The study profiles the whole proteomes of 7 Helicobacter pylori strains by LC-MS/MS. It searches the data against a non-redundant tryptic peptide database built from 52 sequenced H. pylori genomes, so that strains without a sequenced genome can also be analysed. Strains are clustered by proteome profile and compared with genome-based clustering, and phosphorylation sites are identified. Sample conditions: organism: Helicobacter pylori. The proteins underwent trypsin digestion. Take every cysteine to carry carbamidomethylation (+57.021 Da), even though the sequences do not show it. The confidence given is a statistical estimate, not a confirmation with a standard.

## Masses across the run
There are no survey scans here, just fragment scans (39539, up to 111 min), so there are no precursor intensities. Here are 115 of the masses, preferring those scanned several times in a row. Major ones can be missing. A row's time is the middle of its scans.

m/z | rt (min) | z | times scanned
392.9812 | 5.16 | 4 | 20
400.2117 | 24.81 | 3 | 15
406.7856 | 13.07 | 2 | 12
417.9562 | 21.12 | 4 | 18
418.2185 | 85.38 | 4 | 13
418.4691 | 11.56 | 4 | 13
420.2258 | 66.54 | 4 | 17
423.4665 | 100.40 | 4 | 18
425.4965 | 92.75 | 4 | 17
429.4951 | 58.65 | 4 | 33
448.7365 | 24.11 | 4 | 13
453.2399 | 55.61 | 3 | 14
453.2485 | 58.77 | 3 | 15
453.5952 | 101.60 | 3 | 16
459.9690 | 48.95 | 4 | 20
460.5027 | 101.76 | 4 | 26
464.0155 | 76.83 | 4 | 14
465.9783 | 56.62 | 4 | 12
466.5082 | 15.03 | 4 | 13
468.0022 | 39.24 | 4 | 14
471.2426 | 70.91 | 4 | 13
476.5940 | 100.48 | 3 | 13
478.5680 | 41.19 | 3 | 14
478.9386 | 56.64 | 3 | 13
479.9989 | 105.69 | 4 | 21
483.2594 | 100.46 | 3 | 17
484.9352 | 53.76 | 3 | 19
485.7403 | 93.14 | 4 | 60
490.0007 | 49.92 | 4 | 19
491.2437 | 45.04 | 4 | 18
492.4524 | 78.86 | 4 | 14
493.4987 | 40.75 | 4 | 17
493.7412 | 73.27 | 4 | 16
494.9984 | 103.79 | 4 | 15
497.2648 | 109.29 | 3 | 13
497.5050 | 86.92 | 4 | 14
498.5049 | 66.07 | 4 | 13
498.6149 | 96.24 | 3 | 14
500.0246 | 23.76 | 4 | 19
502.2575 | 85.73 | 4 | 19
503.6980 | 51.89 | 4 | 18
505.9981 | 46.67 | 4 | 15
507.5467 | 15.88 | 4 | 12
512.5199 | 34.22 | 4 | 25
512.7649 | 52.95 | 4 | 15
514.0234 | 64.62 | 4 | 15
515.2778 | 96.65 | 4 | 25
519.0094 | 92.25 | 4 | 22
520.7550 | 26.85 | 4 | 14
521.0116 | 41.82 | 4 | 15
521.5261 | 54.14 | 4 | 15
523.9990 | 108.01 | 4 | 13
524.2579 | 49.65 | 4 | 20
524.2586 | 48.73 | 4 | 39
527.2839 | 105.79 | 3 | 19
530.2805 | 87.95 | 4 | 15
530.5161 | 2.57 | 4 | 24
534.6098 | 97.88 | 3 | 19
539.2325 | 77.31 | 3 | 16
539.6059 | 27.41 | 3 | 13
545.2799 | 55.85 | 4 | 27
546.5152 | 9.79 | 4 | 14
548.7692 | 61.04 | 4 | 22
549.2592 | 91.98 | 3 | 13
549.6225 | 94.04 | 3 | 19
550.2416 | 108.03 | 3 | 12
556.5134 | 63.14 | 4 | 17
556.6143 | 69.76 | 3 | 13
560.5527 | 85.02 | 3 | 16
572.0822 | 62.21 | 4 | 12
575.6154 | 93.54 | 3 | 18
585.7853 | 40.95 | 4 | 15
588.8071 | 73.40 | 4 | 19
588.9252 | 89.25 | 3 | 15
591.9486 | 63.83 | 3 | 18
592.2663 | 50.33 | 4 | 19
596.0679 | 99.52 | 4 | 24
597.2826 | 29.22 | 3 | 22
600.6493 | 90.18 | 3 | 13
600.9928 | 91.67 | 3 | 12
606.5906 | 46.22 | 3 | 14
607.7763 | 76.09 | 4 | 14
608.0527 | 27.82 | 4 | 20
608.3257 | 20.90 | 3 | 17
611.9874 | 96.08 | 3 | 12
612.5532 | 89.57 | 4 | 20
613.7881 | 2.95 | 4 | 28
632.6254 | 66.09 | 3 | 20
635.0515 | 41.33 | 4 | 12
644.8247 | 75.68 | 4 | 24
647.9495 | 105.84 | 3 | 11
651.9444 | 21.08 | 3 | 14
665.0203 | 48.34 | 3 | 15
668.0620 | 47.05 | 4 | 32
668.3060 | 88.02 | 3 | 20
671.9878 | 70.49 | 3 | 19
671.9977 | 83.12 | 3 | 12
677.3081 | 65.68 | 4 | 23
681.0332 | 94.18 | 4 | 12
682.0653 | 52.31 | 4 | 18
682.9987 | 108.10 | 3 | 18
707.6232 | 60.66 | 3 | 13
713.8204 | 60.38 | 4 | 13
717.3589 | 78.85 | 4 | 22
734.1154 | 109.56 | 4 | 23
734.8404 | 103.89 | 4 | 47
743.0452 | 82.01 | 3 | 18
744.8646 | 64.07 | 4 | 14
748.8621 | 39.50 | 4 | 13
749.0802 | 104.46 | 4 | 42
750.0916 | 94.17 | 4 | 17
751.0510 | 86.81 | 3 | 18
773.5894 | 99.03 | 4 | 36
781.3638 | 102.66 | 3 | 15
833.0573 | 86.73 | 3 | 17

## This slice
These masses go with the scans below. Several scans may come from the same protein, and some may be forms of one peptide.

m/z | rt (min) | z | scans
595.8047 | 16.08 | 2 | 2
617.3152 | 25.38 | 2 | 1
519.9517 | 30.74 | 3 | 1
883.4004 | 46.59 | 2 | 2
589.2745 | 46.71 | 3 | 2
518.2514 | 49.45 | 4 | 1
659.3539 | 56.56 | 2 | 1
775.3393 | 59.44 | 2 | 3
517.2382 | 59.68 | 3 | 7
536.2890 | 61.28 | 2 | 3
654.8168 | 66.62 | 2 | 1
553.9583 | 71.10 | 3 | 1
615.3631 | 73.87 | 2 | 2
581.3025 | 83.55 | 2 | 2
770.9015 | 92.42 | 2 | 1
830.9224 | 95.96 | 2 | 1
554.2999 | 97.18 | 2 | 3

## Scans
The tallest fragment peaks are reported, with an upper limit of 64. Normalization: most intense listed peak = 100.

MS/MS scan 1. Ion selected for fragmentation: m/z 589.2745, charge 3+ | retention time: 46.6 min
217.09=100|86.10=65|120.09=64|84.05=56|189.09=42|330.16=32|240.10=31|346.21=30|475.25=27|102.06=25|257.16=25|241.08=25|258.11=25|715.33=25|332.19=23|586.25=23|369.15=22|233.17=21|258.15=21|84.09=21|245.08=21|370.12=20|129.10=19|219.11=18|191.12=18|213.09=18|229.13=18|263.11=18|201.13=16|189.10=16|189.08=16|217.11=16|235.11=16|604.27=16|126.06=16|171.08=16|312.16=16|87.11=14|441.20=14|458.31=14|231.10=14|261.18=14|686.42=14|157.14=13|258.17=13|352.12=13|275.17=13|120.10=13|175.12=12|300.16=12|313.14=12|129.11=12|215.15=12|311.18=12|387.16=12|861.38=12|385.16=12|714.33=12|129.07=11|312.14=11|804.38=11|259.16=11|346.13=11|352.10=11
Ranking:
1. SEIFALDEEQEEAQK: 0.99
Annotation:
- 275.17: y2+
- 346.21: y3+
- 475.25: y4+
- 604.27: y5+
- 861.38: y7+
- 217.09: b2+
- 330.16: b3+
- 129.10: y1-H2O+
- 257.16: y2-H2O+
- 258.15: y2-NH3+
- 229.13: y4-H2O++
- 714.33: y6-H2O+
- 715.33: y6-NH3+
- 312.16: b3-H2O+
- 189.09: a2+
- 300.16: internal ALD
- 332.19: internal IFA

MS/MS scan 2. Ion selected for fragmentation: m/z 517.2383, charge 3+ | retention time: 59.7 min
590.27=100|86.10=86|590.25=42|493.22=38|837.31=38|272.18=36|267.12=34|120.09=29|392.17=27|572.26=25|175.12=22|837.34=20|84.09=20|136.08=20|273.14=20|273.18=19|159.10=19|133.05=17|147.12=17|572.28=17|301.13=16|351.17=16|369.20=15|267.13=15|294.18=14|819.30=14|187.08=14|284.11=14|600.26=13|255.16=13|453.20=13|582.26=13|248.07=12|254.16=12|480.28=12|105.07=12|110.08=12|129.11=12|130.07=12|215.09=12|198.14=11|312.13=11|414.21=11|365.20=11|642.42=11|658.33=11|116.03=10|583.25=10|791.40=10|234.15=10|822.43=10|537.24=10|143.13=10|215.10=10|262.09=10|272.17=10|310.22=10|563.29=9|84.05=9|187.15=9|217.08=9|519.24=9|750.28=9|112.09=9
Ranking:
1. EGINWISCPTCGR: 0.99
Annotation:
- 175.12: y1+
- 392.17: y3+
- 493.22: y4+
- 590.27: y5+
- 750.28: y6+
- 837.34: y7+
- 187.08: b2+
- 414.21: b4+
- 600.26: b5+
- 572.26: y5-H2O+
- 819.30: y7-H2O+
- 582.26: b5-H2O+
- 583.25: b5-NH3+
- 272.17: a3+

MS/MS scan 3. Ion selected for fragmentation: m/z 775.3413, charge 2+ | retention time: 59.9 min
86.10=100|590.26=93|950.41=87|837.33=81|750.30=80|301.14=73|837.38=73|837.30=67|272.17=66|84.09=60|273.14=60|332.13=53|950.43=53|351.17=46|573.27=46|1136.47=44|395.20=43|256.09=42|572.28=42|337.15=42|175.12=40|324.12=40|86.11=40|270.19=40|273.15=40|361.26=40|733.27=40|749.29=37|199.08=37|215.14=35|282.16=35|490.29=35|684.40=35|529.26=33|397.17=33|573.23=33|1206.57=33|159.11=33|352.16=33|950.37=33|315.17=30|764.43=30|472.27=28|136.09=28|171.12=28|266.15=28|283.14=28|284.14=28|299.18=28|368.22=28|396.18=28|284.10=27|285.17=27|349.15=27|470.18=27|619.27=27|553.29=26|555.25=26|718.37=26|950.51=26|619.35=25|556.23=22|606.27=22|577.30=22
Ranking:
1. EGINWISCPTCGR: 0.99
Annotation:
- 175.12: y1+
- 590.26: y5+
- 750.30: y6+
- 837.33: y7+
- 950.41: y8+
- 1136.47: y9+
- 572.28: y5-H2O+
- 573.23: y5-NH3+
- 733.27: y6-NH3+
- 396.18: b4-H2O+
- 397.17: b4-NH3+

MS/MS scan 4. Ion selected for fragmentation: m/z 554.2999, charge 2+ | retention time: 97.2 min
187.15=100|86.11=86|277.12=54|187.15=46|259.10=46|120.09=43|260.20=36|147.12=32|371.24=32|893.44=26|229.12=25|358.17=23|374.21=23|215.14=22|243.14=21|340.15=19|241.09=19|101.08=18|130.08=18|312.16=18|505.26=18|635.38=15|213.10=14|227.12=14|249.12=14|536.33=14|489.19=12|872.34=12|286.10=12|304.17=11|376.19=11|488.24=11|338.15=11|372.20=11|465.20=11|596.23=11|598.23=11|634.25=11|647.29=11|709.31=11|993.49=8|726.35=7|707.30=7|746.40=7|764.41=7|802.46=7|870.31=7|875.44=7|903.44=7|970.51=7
Ranking:
1. TLEEVFEIK: 0.99
Annotation:
- 260.20: y2+
- 536.33: y4+
- 635.38: y5+
- 764.41: y6+
- 893.44: y7+
- 215.14: b2+
- 130.08: y1-NH3+
- 371.24: y3-H2O+
- 746.40: y6-H2O+
- 374.21: y6-NH3++
- 875.44: y7-H2O+
- 187.15: a2+
- 358.17: internal EVF-H2O
- 376.19: internal EVF

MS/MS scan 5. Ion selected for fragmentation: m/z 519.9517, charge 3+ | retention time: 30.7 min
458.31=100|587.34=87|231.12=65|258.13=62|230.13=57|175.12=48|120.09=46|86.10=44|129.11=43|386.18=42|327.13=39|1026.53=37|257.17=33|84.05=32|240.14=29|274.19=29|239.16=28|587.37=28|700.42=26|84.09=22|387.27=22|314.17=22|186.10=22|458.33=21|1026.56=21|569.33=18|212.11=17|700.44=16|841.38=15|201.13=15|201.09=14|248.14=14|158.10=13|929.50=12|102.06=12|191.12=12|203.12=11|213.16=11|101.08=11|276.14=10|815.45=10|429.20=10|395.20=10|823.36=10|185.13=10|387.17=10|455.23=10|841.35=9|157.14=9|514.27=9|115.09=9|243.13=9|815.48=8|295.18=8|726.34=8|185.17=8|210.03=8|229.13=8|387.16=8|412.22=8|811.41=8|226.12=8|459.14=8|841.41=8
Ranking:
1. QFQKPNDLEAIVR: 0.99
Annotation:
- 175.12: y1+
- 274.19: y2+
- 387.27: y3+
- 458.31: y4+
- 587.34: y5+
- 700.44: y6+
- 815.45: y7+
- 929.50: y8+
- 1026.56: y9+
- 276.14: b2+
- 158.10: y1-NH3+
- 257.17: y2-NH3+
- 569.33: y5-H2O+
- 258.13: b2-H2O+
- 386.18: b3-H2O+
- 387.16: b3-NH3+
- 726.34: b6-NH3+
- 841.38: b7-NH3+
- 248.14: a2+
- 514.27: parent-NH3+++
- 185.13: internal AI
- 185.17: internal IV-CO
- 213.16: internal IV
- 243.13: internal LE
- 314.17: internal LEA
- 327.13: internal PND
- 429.20: internal DLEA

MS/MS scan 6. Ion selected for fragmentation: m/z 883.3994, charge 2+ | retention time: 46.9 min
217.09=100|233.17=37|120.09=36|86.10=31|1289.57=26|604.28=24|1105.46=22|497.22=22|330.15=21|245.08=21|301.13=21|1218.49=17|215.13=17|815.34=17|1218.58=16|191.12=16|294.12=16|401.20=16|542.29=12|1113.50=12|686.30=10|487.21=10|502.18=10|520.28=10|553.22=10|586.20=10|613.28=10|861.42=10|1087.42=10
Ranking:
1. SEIFALDEEQEEAQK: 0.90
Annotation:
- 604.28: y5+
- 861.42: y7+
- 1105.46: y9+
- 553.22: y9++
- 1218.58: y10+
- 1289.57: y11+
- 217.09: b2+
- 487.21: y8-NH3++
- 1087.42: y9-H2O+
- 502.18: internal DEEQ

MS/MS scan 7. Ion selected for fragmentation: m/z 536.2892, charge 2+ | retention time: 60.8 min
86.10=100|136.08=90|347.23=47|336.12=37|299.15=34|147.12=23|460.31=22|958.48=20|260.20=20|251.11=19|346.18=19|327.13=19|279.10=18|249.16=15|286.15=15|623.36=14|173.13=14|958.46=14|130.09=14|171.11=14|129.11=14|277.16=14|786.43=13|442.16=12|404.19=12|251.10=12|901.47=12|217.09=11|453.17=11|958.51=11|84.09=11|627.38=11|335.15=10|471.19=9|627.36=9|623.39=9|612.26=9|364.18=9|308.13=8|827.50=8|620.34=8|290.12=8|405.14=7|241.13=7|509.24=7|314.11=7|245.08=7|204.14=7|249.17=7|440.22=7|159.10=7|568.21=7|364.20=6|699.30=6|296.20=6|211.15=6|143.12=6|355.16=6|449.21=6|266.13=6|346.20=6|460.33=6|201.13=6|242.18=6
Ranking:
1. LGDYYLSLK: 0.99
Annotation:
- 147.12: y1+
- 260.20: y2+
- 347.23: y3+
- 460.31: y4+
- 623.36: y5+
- 786.43: y6+
- 901.47: y7+
- 958.48: y8+
- 171.11: b2+
- 286.15: b3+
- 449.21: b4+
- 612.26: b5+
- 242.18: y2-H2O+
- 143.12: a2+
- 336.12: internal GDY
- 346.18: internal YLS-H2O
- 364.18: internal YLS
- 440.22: internal YYL
- 442.16: internal DYY

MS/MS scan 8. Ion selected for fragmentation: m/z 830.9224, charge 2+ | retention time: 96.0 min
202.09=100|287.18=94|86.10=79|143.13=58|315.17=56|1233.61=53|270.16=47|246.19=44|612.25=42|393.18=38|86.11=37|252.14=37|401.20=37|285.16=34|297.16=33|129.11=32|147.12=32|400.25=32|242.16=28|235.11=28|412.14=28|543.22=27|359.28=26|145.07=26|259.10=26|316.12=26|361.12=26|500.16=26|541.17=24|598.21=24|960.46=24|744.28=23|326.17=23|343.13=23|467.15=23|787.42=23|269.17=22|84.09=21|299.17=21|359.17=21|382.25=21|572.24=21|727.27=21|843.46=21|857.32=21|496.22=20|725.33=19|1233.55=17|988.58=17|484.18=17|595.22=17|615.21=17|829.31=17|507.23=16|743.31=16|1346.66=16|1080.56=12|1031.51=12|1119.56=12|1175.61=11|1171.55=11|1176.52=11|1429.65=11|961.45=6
Ranking:
1. SGGILGGMSNGEEIIVK: 0.99
Annotation:
- 147.12: y1+
- 246.19: y2+
- 359.28: y3+
- 988.58: y9+
- 1119.56: y10+
- 1233.61: y12+
- 1346.66: y13+
- 787.42: y16++
- 145.07: b2+
- 202.09: b3+
- 315.17: b4+
- 297.16: b4-H2O+
- 1171.55: b13-H2O+
- 287.18: a4+
- 259.10: internal SNG
- 316.12: internal GEE

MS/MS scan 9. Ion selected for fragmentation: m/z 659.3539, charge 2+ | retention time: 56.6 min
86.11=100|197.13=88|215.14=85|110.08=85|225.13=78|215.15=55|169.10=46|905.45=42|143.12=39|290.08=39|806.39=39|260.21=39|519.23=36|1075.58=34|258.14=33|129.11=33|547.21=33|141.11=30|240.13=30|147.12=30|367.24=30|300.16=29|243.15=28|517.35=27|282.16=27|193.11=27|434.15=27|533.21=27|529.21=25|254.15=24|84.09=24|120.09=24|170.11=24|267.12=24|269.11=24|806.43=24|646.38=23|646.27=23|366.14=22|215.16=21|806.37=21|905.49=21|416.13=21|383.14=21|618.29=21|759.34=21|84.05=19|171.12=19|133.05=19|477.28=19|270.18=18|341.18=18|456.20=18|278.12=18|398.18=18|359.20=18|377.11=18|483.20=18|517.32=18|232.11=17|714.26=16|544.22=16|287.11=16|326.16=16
Ranking:
1. EIGIVCESGIIK: 0.99
Annotation:
- 147.12: y1+
- 260.21: y2+
- 517.35: y5+
- 646.38: y6+
- 806.43: y7+
- 905.49: y8+
- 1075.58: y10+
- 300.16: b3+
- 129.11: y1-H2O+
- 225.13: b2-H2O+
- 282.16: b3-H2O+
- 215.14: a2+

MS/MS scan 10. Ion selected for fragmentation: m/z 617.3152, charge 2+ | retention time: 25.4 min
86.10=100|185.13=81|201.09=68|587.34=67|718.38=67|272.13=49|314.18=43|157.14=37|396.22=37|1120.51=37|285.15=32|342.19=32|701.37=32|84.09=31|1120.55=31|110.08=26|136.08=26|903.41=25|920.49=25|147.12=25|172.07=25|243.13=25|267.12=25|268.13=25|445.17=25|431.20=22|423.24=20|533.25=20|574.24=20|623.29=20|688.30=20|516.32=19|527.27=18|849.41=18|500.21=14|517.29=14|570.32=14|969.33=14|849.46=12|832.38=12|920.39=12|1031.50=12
Ranking:
1. IAEAMMGLNGVK: 0.99
Annotation:
- 147.12: y1+
- 587.34: y6+
- 718.38: y7+
- 849.41: y8+
- 920.49: y9+
- 1120.55: y11+
- 185.13: b2+
- 314.18: b3+
- 570.32: y6-NH3+
- 701.37: y7-NH3+
- 832.38: y8-NH3+
- 903.41: y9-NH3+
- 1031.50: y10-H2O+
- 272.13: internal AEA

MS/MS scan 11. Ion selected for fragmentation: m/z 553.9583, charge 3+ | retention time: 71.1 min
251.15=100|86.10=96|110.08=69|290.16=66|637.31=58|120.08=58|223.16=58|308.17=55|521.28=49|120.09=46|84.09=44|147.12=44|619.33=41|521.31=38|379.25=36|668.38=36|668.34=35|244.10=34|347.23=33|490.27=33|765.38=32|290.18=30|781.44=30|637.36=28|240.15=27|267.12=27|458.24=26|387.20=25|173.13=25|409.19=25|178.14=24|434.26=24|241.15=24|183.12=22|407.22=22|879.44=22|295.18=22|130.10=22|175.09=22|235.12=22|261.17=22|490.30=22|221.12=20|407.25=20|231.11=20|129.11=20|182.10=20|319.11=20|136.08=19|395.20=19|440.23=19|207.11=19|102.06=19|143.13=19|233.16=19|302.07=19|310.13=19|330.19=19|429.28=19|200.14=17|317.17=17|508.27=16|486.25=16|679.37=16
Ranking:
1. HLGVTEAGNLFSSSIK: 0.99
Annotation:
- 147.12: y1+
- 347.23: y3+
- 434.26: y4+
- 521.28: y5+
- 668.34: y6+
- 781.44: y7+
- 251.15: b2+
- 308.17: b3+
- 407.25: b4+
- 508.27: b5+
- 637.31: b6+
- 765.38: b8+
- 879.44: b9+
- 440.23: b9++
- 290.16: b3-H2O+
- 490.27: b5-H2O+
- 619.33: b6-H2O+
- 223.16: a2+
- 379.25: a4+

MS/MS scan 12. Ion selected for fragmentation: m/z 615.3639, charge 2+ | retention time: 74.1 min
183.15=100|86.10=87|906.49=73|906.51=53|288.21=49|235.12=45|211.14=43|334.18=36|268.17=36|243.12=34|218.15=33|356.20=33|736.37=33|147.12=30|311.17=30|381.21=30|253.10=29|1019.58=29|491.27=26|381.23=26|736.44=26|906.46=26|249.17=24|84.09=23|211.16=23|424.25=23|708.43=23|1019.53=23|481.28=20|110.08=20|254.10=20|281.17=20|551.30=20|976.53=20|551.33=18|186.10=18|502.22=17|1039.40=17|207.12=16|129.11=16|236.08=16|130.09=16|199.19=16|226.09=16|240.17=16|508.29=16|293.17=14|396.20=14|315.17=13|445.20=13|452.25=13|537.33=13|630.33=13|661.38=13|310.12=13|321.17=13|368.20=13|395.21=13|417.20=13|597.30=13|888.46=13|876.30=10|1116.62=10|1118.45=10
Ranking:
1. LPIGLGQGLYAK: 0.99
Annotation:
- 218.15: y2+
- 381.21: y3+
- 736.37: y7+
- 906.51: y9+
- 1019.58: y10+
- 1116.62: y11+
- 211.14: b2+
- 551.33: b6+
- 736.44: b8+
- 130.09: y1-NH3+
- 661.38: b7-H2O+
- 183.15: a2+
- 708.43: a8+
- 334.18: internal GLY

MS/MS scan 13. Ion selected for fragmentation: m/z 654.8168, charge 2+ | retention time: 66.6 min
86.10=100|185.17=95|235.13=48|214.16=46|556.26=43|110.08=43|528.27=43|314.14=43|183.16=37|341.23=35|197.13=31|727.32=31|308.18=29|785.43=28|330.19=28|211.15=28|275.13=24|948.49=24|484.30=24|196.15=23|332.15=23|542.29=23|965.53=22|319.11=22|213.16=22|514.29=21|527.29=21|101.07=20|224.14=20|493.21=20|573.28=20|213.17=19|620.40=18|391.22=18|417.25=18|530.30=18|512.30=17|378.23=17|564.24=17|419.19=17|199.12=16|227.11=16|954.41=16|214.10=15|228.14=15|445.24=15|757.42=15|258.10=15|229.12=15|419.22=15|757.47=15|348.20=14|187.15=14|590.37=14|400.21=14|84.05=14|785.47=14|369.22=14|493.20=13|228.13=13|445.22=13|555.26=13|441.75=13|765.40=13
Ranking: not identified

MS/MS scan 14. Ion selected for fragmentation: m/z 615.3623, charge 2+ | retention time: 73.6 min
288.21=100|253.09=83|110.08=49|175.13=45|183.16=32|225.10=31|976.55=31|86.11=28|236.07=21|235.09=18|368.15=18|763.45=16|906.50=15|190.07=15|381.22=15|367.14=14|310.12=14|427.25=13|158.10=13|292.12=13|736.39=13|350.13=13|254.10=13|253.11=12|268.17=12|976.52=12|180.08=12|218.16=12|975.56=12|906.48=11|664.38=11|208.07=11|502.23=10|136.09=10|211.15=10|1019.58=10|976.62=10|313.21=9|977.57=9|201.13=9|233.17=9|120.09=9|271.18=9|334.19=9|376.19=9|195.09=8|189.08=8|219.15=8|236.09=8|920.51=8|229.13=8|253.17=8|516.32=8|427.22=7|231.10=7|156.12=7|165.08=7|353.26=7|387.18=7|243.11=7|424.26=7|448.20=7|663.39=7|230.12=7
Same precursor as scan 12. The peaks in common include scan 12's y3+, y7+, y9+ and y10+.
Ranking:
1. LPIGLGQGLYAK: 0.90
Annotation:
- 381.22: y3+
- 736.39: y7+
- 906.50: y9+
- 1019.58: y10+
- 211.15: b2+
- 201.13: y2-NH3+
- 183.16: a2+

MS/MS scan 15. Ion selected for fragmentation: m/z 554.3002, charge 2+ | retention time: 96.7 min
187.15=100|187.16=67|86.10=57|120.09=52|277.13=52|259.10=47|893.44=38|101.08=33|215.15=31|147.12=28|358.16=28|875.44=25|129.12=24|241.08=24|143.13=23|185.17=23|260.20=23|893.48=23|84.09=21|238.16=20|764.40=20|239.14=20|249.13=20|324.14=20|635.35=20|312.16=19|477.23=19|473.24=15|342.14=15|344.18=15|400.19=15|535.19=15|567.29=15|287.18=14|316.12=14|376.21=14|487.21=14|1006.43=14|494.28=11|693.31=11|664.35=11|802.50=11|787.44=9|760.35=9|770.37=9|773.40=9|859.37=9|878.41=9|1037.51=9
Ranking:
1. TLEEVFEIK: 0.99
Annotation:
- 147.12: y1+
- 260.20: y2+
- 635.35: y5+
- 764.40: y6+
- 893.48: y7+
- 215.15: b2+
- 344.18: b3+
- 473.24: b4+
- 875.44: y7-H2O+
- 187.15: a2+
- 358.16: internal EEV

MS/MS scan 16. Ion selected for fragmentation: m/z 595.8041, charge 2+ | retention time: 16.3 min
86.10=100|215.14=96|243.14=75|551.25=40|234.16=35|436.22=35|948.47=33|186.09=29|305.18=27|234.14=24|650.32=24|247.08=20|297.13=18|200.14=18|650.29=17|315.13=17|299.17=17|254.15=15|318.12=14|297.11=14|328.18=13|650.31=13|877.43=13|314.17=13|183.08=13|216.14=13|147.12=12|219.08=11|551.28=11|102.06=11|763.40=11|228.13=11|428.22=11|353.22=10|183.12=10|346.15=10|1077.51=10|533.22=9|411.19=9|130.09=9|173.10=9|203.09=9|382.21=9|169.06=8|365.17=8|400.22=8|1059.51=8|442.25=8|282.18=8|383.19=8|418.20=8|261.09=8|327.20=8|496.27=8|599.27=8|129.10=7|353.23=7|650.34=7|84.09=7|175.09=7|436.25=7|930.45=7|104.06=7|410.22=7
Ranking:
1. IEANLVDMASK: 0.99
Annotation:
- 234.14: y2+
- 305.18: y3+
- 436.22: y4+
- 551.25: y5+
- 650.32: y6+
- 763.40: y7+
- 382.21: y7++
- 877.43: y8+
- 948.47: y9+
- 1077.51: y10+
- 243.14: b2+
- 314.17: b3+
- 428.22: b4+
- 129.10: y1-H2O+
- 130.09: y1-NH3+
- 216.14: y2-H2O+
- 418.20: y4-H2O+
- 533.22: y5-H2O+
- 930.45: y9-H2O+
- 1059.51: y10-H2O+
- 410.22: b4-H2O+
- 411.19: b4-NH3+
- 215.14: a2+
- 400.22: a4+
- 186.09: internal AN
- 203.09: internal MA
- 228.13: internal NL
- 297.11: internal EAN-H2O
- 299.17: internal ANL
- 315.13: internal EAN
- 327.20: internal NLV
- 328.18: internal LVD

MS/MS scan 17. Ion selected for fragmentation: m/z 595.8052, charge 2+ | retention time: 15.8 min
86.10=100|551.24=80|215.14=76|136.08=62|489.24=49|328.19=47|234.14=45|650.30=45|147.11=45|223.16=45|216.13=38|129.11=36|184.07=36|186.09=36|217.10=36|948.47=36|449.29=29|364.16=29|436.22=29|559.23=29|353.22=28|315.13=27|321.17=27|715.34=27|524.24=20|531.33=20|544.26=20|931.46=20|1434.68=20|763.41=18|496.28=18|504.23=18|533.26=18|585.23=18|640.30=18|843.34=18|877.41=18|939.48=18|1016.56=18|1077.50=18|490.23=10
Same precursor as scan 16. Shared peaks include that scan's y2+, y4+, y5+, y7+, y8+, y9+ and y10+.
Ranking:
1. IEANLVDMASK: 0.99
Annotation:
- 147.11: y1+
- 234.14: y2+
- 436.22: y4+
- 551.24: y5+
- 650.30: y6+
- 763.41: y7+
- 877.41: y8+
- 948.47: y9+
- 1077.50: y10+
- 216.13: y2-H2O+
- 931.46: y9-NH3+
- 939.48: b9-H2O+
- 215.14: a2+
- 315.13: internal EAN

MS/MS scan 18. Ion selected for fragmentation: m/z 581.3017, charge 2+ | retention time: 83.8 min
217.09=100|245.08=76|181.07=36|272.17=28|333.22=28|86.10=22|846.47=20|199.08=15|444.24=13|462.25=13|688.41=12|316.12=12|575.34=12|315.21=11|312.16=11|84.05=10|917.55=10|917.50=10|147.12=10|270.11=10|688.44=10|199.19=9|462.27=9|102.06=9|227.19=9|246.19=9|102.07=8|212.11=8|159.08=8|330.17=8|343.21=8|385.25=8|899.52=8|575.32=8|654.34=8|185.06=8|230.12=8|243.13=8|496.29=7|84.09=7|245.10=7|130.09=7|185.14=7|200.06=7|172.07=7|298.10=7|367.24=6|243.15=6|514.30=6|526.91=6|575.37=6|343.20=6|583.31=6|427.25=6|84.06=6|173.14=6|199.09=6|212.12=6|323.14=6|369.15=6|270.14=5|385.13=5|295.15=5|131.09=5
Ranking:
1. DEASALLESVK: 0.99
Annotation:
- 147.12: y1+
- 246.19: y2+
- 333.22: y3+
- 462.25: y4+
- 575.34: y5+
- 688.41: y6+
- 846.47: y8+
- 917.55: y9+
- 245.08: b2+
- 316.12: b3+
- 315.21: y3-H2O+
- 444.24: y4-H2O+
- 899.52: y9-H2O+
- 298.10: b3-H2O+
- 385.13: b4-H2O+
- 217.09: a2+
- 243.13: internal LE
- 272.17: internal SAL
- 312.16: internal LES-H2O
- 330.17: internal LES
- 385.25: internal SALL
- 102.06: E immonium

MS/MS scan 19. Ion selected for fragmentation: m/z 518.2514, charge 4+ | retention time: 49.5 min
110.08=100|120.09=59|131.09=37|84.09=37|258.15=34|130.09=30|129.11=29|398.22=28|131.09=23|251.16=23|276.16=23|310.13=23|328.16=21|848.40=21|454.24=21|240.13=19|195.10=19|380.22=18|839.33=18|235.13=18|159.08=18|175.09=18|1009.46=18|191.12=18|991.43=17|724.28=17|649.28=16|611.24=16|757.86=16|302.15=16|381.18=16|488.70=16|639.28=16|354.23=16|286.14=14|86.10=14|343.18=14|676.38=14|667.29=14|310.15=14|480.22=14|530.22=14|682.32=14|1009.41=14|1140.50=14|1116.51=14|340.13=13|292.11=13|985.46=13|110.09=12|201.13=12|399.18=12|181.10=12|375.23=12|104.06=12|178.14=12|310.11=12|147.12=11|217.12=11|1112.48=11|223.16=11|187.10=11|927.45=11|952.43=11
Ranking:
1. SAFLHPTEAMHGDLGMVEK: 0.90
Annotation:
- 147.12: y1+
- 276.16: y2+
- 375.23: y3+
- 676.38: y6+
- 848.40: y8+
- 985.46: y9+
- 1116.51: y10+
- 757.86: y14++
- 159.08: b2+
- 130.09: y1-NH3+
- 258.15: y2-H2O+
- 131.09: a2+

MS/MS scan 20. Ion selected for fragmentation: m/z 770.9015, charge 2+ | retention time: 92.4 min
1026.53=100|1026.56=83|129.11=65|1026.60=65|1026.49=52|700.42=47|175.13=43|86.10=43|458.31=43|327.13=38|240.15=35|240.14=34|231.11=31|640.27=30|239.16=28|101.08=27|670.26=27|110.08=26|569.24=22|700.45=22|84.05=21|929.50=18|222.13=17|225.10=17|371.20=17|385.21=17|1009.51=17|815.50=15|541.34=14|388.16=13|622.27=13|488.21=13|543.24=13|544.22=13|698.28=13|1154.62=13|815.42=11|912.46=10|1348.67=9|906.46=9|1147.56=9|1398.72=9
Relative to scan 5, this peptide measures about 17.04 Da lighter. Recurring here: that scan's y4+, y6+, y8+ and y9+.
Ranking:
1. (pyro)-QFQKPNDLEAIVR: 0.90
Annotation:
- 458.31: y4+
- 700.45: y6+
- 929.50: y8+
- 1026.56: y9+
- 1154.62: y10+
- 912.46: y8-NH3+
- 1009.51: y9-NH3+
- 569.24: b10-NH3++
- 1348.67: b12-H2O+
- 231.11: a2+
- 327.13: internal PND

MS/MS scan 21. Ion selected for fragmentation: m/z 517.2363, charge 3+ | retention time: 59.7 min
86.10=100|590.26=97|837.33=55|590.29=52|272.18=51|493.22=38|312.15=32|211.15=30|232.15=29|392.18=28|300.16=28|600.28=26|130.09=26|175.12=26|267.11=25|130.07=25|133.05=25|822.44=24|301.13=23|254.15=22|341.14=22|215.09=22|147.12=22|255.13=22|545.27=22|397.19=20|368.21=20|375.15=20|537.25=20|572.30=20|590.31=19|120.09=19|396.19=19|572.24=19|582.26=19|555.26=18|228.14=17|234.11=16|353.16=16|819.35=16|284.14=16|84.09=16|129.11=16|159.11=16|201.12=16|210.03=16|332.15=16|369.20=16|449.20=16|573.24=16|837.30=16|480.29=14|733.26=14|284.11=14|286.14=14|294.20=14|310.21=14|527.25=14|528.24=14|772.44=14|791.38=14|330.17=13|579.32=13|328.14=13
Same precursor as scan 2 and at about the same time. Shared peaks include that scan's b5+, y1+, y3+, y4+, y5+ and y7+.
Ranking:
1. EGINWISCPTCGR: 0.99
Annotation:
- 175.12: y1+
- 232.15: y2+
- 392.18: y3+
- 493.22: y4+
- 590.26: y5+
- 837.33: y7+
- 300.16: b3+
- 600.28: b5+
- 375.15: y3-NH3+
- 572.24: y5-H2O+
- 573.24: y5-NH3+
- 733.26: y6-NH3+
- 819.35: y7-H2O+
- 396.19: b4-H2O+
- 582.26: b5-H2O+

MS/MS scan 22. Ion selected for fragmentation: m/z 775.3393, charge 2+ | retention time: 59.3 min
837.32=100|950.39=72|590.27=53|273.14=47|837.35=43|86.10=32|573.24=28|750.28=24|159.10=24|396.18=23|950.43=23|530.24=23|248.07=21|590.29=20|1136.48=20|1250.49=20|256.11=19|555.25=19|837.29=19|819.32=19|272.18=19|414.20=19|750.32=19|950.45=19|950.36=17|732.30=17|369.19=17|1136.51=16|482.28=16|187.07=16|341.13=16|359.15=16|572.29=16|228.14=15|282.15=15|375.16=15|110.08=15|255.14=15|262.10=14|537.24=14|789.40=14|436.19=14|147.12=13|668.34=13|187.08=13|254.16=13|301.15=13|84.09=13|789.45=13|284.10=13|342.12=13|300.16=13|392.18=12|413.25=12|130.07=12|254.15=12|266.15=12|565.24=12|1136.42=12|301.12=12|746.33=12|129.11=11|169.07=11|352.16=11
Same neutral mass as scan 21, in a different charge state and at about the same time. Recurring here: that scan's b3+, y3+, y5+ and y7+.
Ranking:
1. EGINWISCPTCGR: 0.99
Annotation:
- 392.18: y3+
- 590.27: y5+
- 750.28: y6+
- 837.32: y7+
- 950.43: y8+
- 1136.51: y9+
- 1250.49: y10+
- 187.07: b2+
- 300.16: b3+
- 414.20: b4+
- 375.16: y3-NH3+
- 573.24: y5-NH3+
- 732.30: y6-H2O+
- 819.32: y7-H2O+
- 169.07: b2-H2O+
- 282.15: b3-H2O+
- 396.18: b4-H2O+

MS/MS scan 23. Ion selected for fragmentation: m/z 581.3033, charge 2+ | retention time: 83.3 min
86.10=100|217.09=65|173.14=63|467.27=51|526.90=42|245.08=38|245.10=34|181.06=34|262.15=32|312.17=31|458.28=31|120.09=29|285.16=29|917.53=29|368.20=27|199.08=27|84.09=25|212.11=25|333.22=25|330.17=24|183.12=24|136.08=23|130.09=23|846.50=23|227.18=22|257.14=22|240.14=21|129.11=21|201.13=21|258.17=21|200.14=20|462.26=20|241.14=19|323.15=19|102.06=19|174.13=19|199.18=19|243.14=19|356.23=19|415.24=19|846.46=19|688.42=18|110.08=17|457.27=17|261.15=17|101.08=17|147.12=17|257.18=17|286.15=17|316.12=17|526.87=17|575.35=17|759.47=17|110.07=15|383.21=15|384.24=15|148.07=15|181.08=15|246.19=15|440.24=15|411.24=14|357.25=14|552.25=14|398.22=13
The same precursor as scan 18. The peaks in common include scan 18's b2+, b3+, y1+, y2+, y3+, y4+, y5+ and y6+.
Ranking:
1. DEASALLESVK: 0.99
Annotation:
- 147.12: y1+
- 246.19: y2+
- 333.22: y3+
- 462.26: y4+
- 575.35: y5+
- 688.42: y6+
- 759.47: y7+
- 846.50: y8+
- 917.53: y9+
- 245.08: b2+
- 316.12: b3+
- 415.24: y8-NH3++
- 217.09: a2+
- 330.17: internal LES
- 356.23: internal LLE

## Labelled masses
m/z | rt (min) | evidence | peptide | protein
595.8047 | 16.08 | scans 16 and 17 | IEANLVDMASK | ispG
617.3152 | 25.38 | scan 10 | IAEAMMGLNGVK | aroC
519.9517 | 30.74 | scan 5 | QFQKPNDLEAIVR | a variant or close relative of KpsF/GutQ family sugar-phosphate isomerase (A0AAE7DVZ1)
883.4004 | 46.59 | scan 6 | SEIFALDEEQEEAQK | aroC
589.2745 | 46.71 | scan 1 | SEIFALDEEQEEAQK | aroC
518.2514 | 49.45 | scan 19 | SAFLHPTEAMHGDLGMVEK | KpsF/GutQ family sugar-phosphate isomerase (A0AAE7DVZ1) (or a close relative)
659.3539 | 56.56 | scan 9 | EIGIVCESGIIK | a variant or close relative of aroC
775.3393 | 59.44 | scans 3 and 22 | EGINWISCPTCGR | ispG
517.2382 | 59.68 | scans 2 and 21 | EGINWISCPTCGR | ispG
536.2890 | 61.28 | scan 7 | LGDYYLSLK | KpsF/GutQ family sugar-phosphate isomerase (A0AAE7DVZ1) (or a close relative)
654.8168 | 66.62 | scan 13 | no label | -
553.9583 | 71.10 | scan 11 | HLGVTEAGNLFSSSIK | ispG
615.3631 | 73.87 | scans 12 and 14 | LPIGLGQGLYAK | aroC
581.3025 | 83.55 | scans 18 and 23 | DEASALLESVK | KpsF/GutQ family sugar-phosphate isomerase (A0AAE7DVZ1)
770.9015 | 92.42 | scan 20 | (pyro)-QFQKPNDLEAIVR | a variant or close relative of KpsF/GutQ family sugar-phosphate isomerase (A0AAE7DVZ1)
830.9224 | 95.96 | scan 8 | SGGILGGMSNGEEIIVK | a variant or close relative of aroC
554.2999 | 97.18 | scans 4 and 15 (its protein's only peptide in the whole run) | TLEEVFEIK | Restriction endonuclease subunit S (A0AAC8SB14) (rests on one peptide)

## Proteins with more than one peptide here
- Scans 1, 6, 8, 9, 10, 12 and 14: 5 peptides of Chorismate synthase (aroC, P56122) or of its close relatives.
- Scans 2, 3, 11, 16, 17, 21 and 22: 3 peptides of 4-hydroxy-3-methylbut-2-en-1-yl diphosphate synthase (flavodoxin) (ispG, Q9ZLL0). These scans cover residues 198-213 and 257-280 of its 359 residues.
- Scans 5, 7, 18, 19, 20 and 23: 4 peptides of KpsF/GutQ family sugar-phosphate isomerase (HK440_07725, A0AAE7DVZ1) or of its close relatives.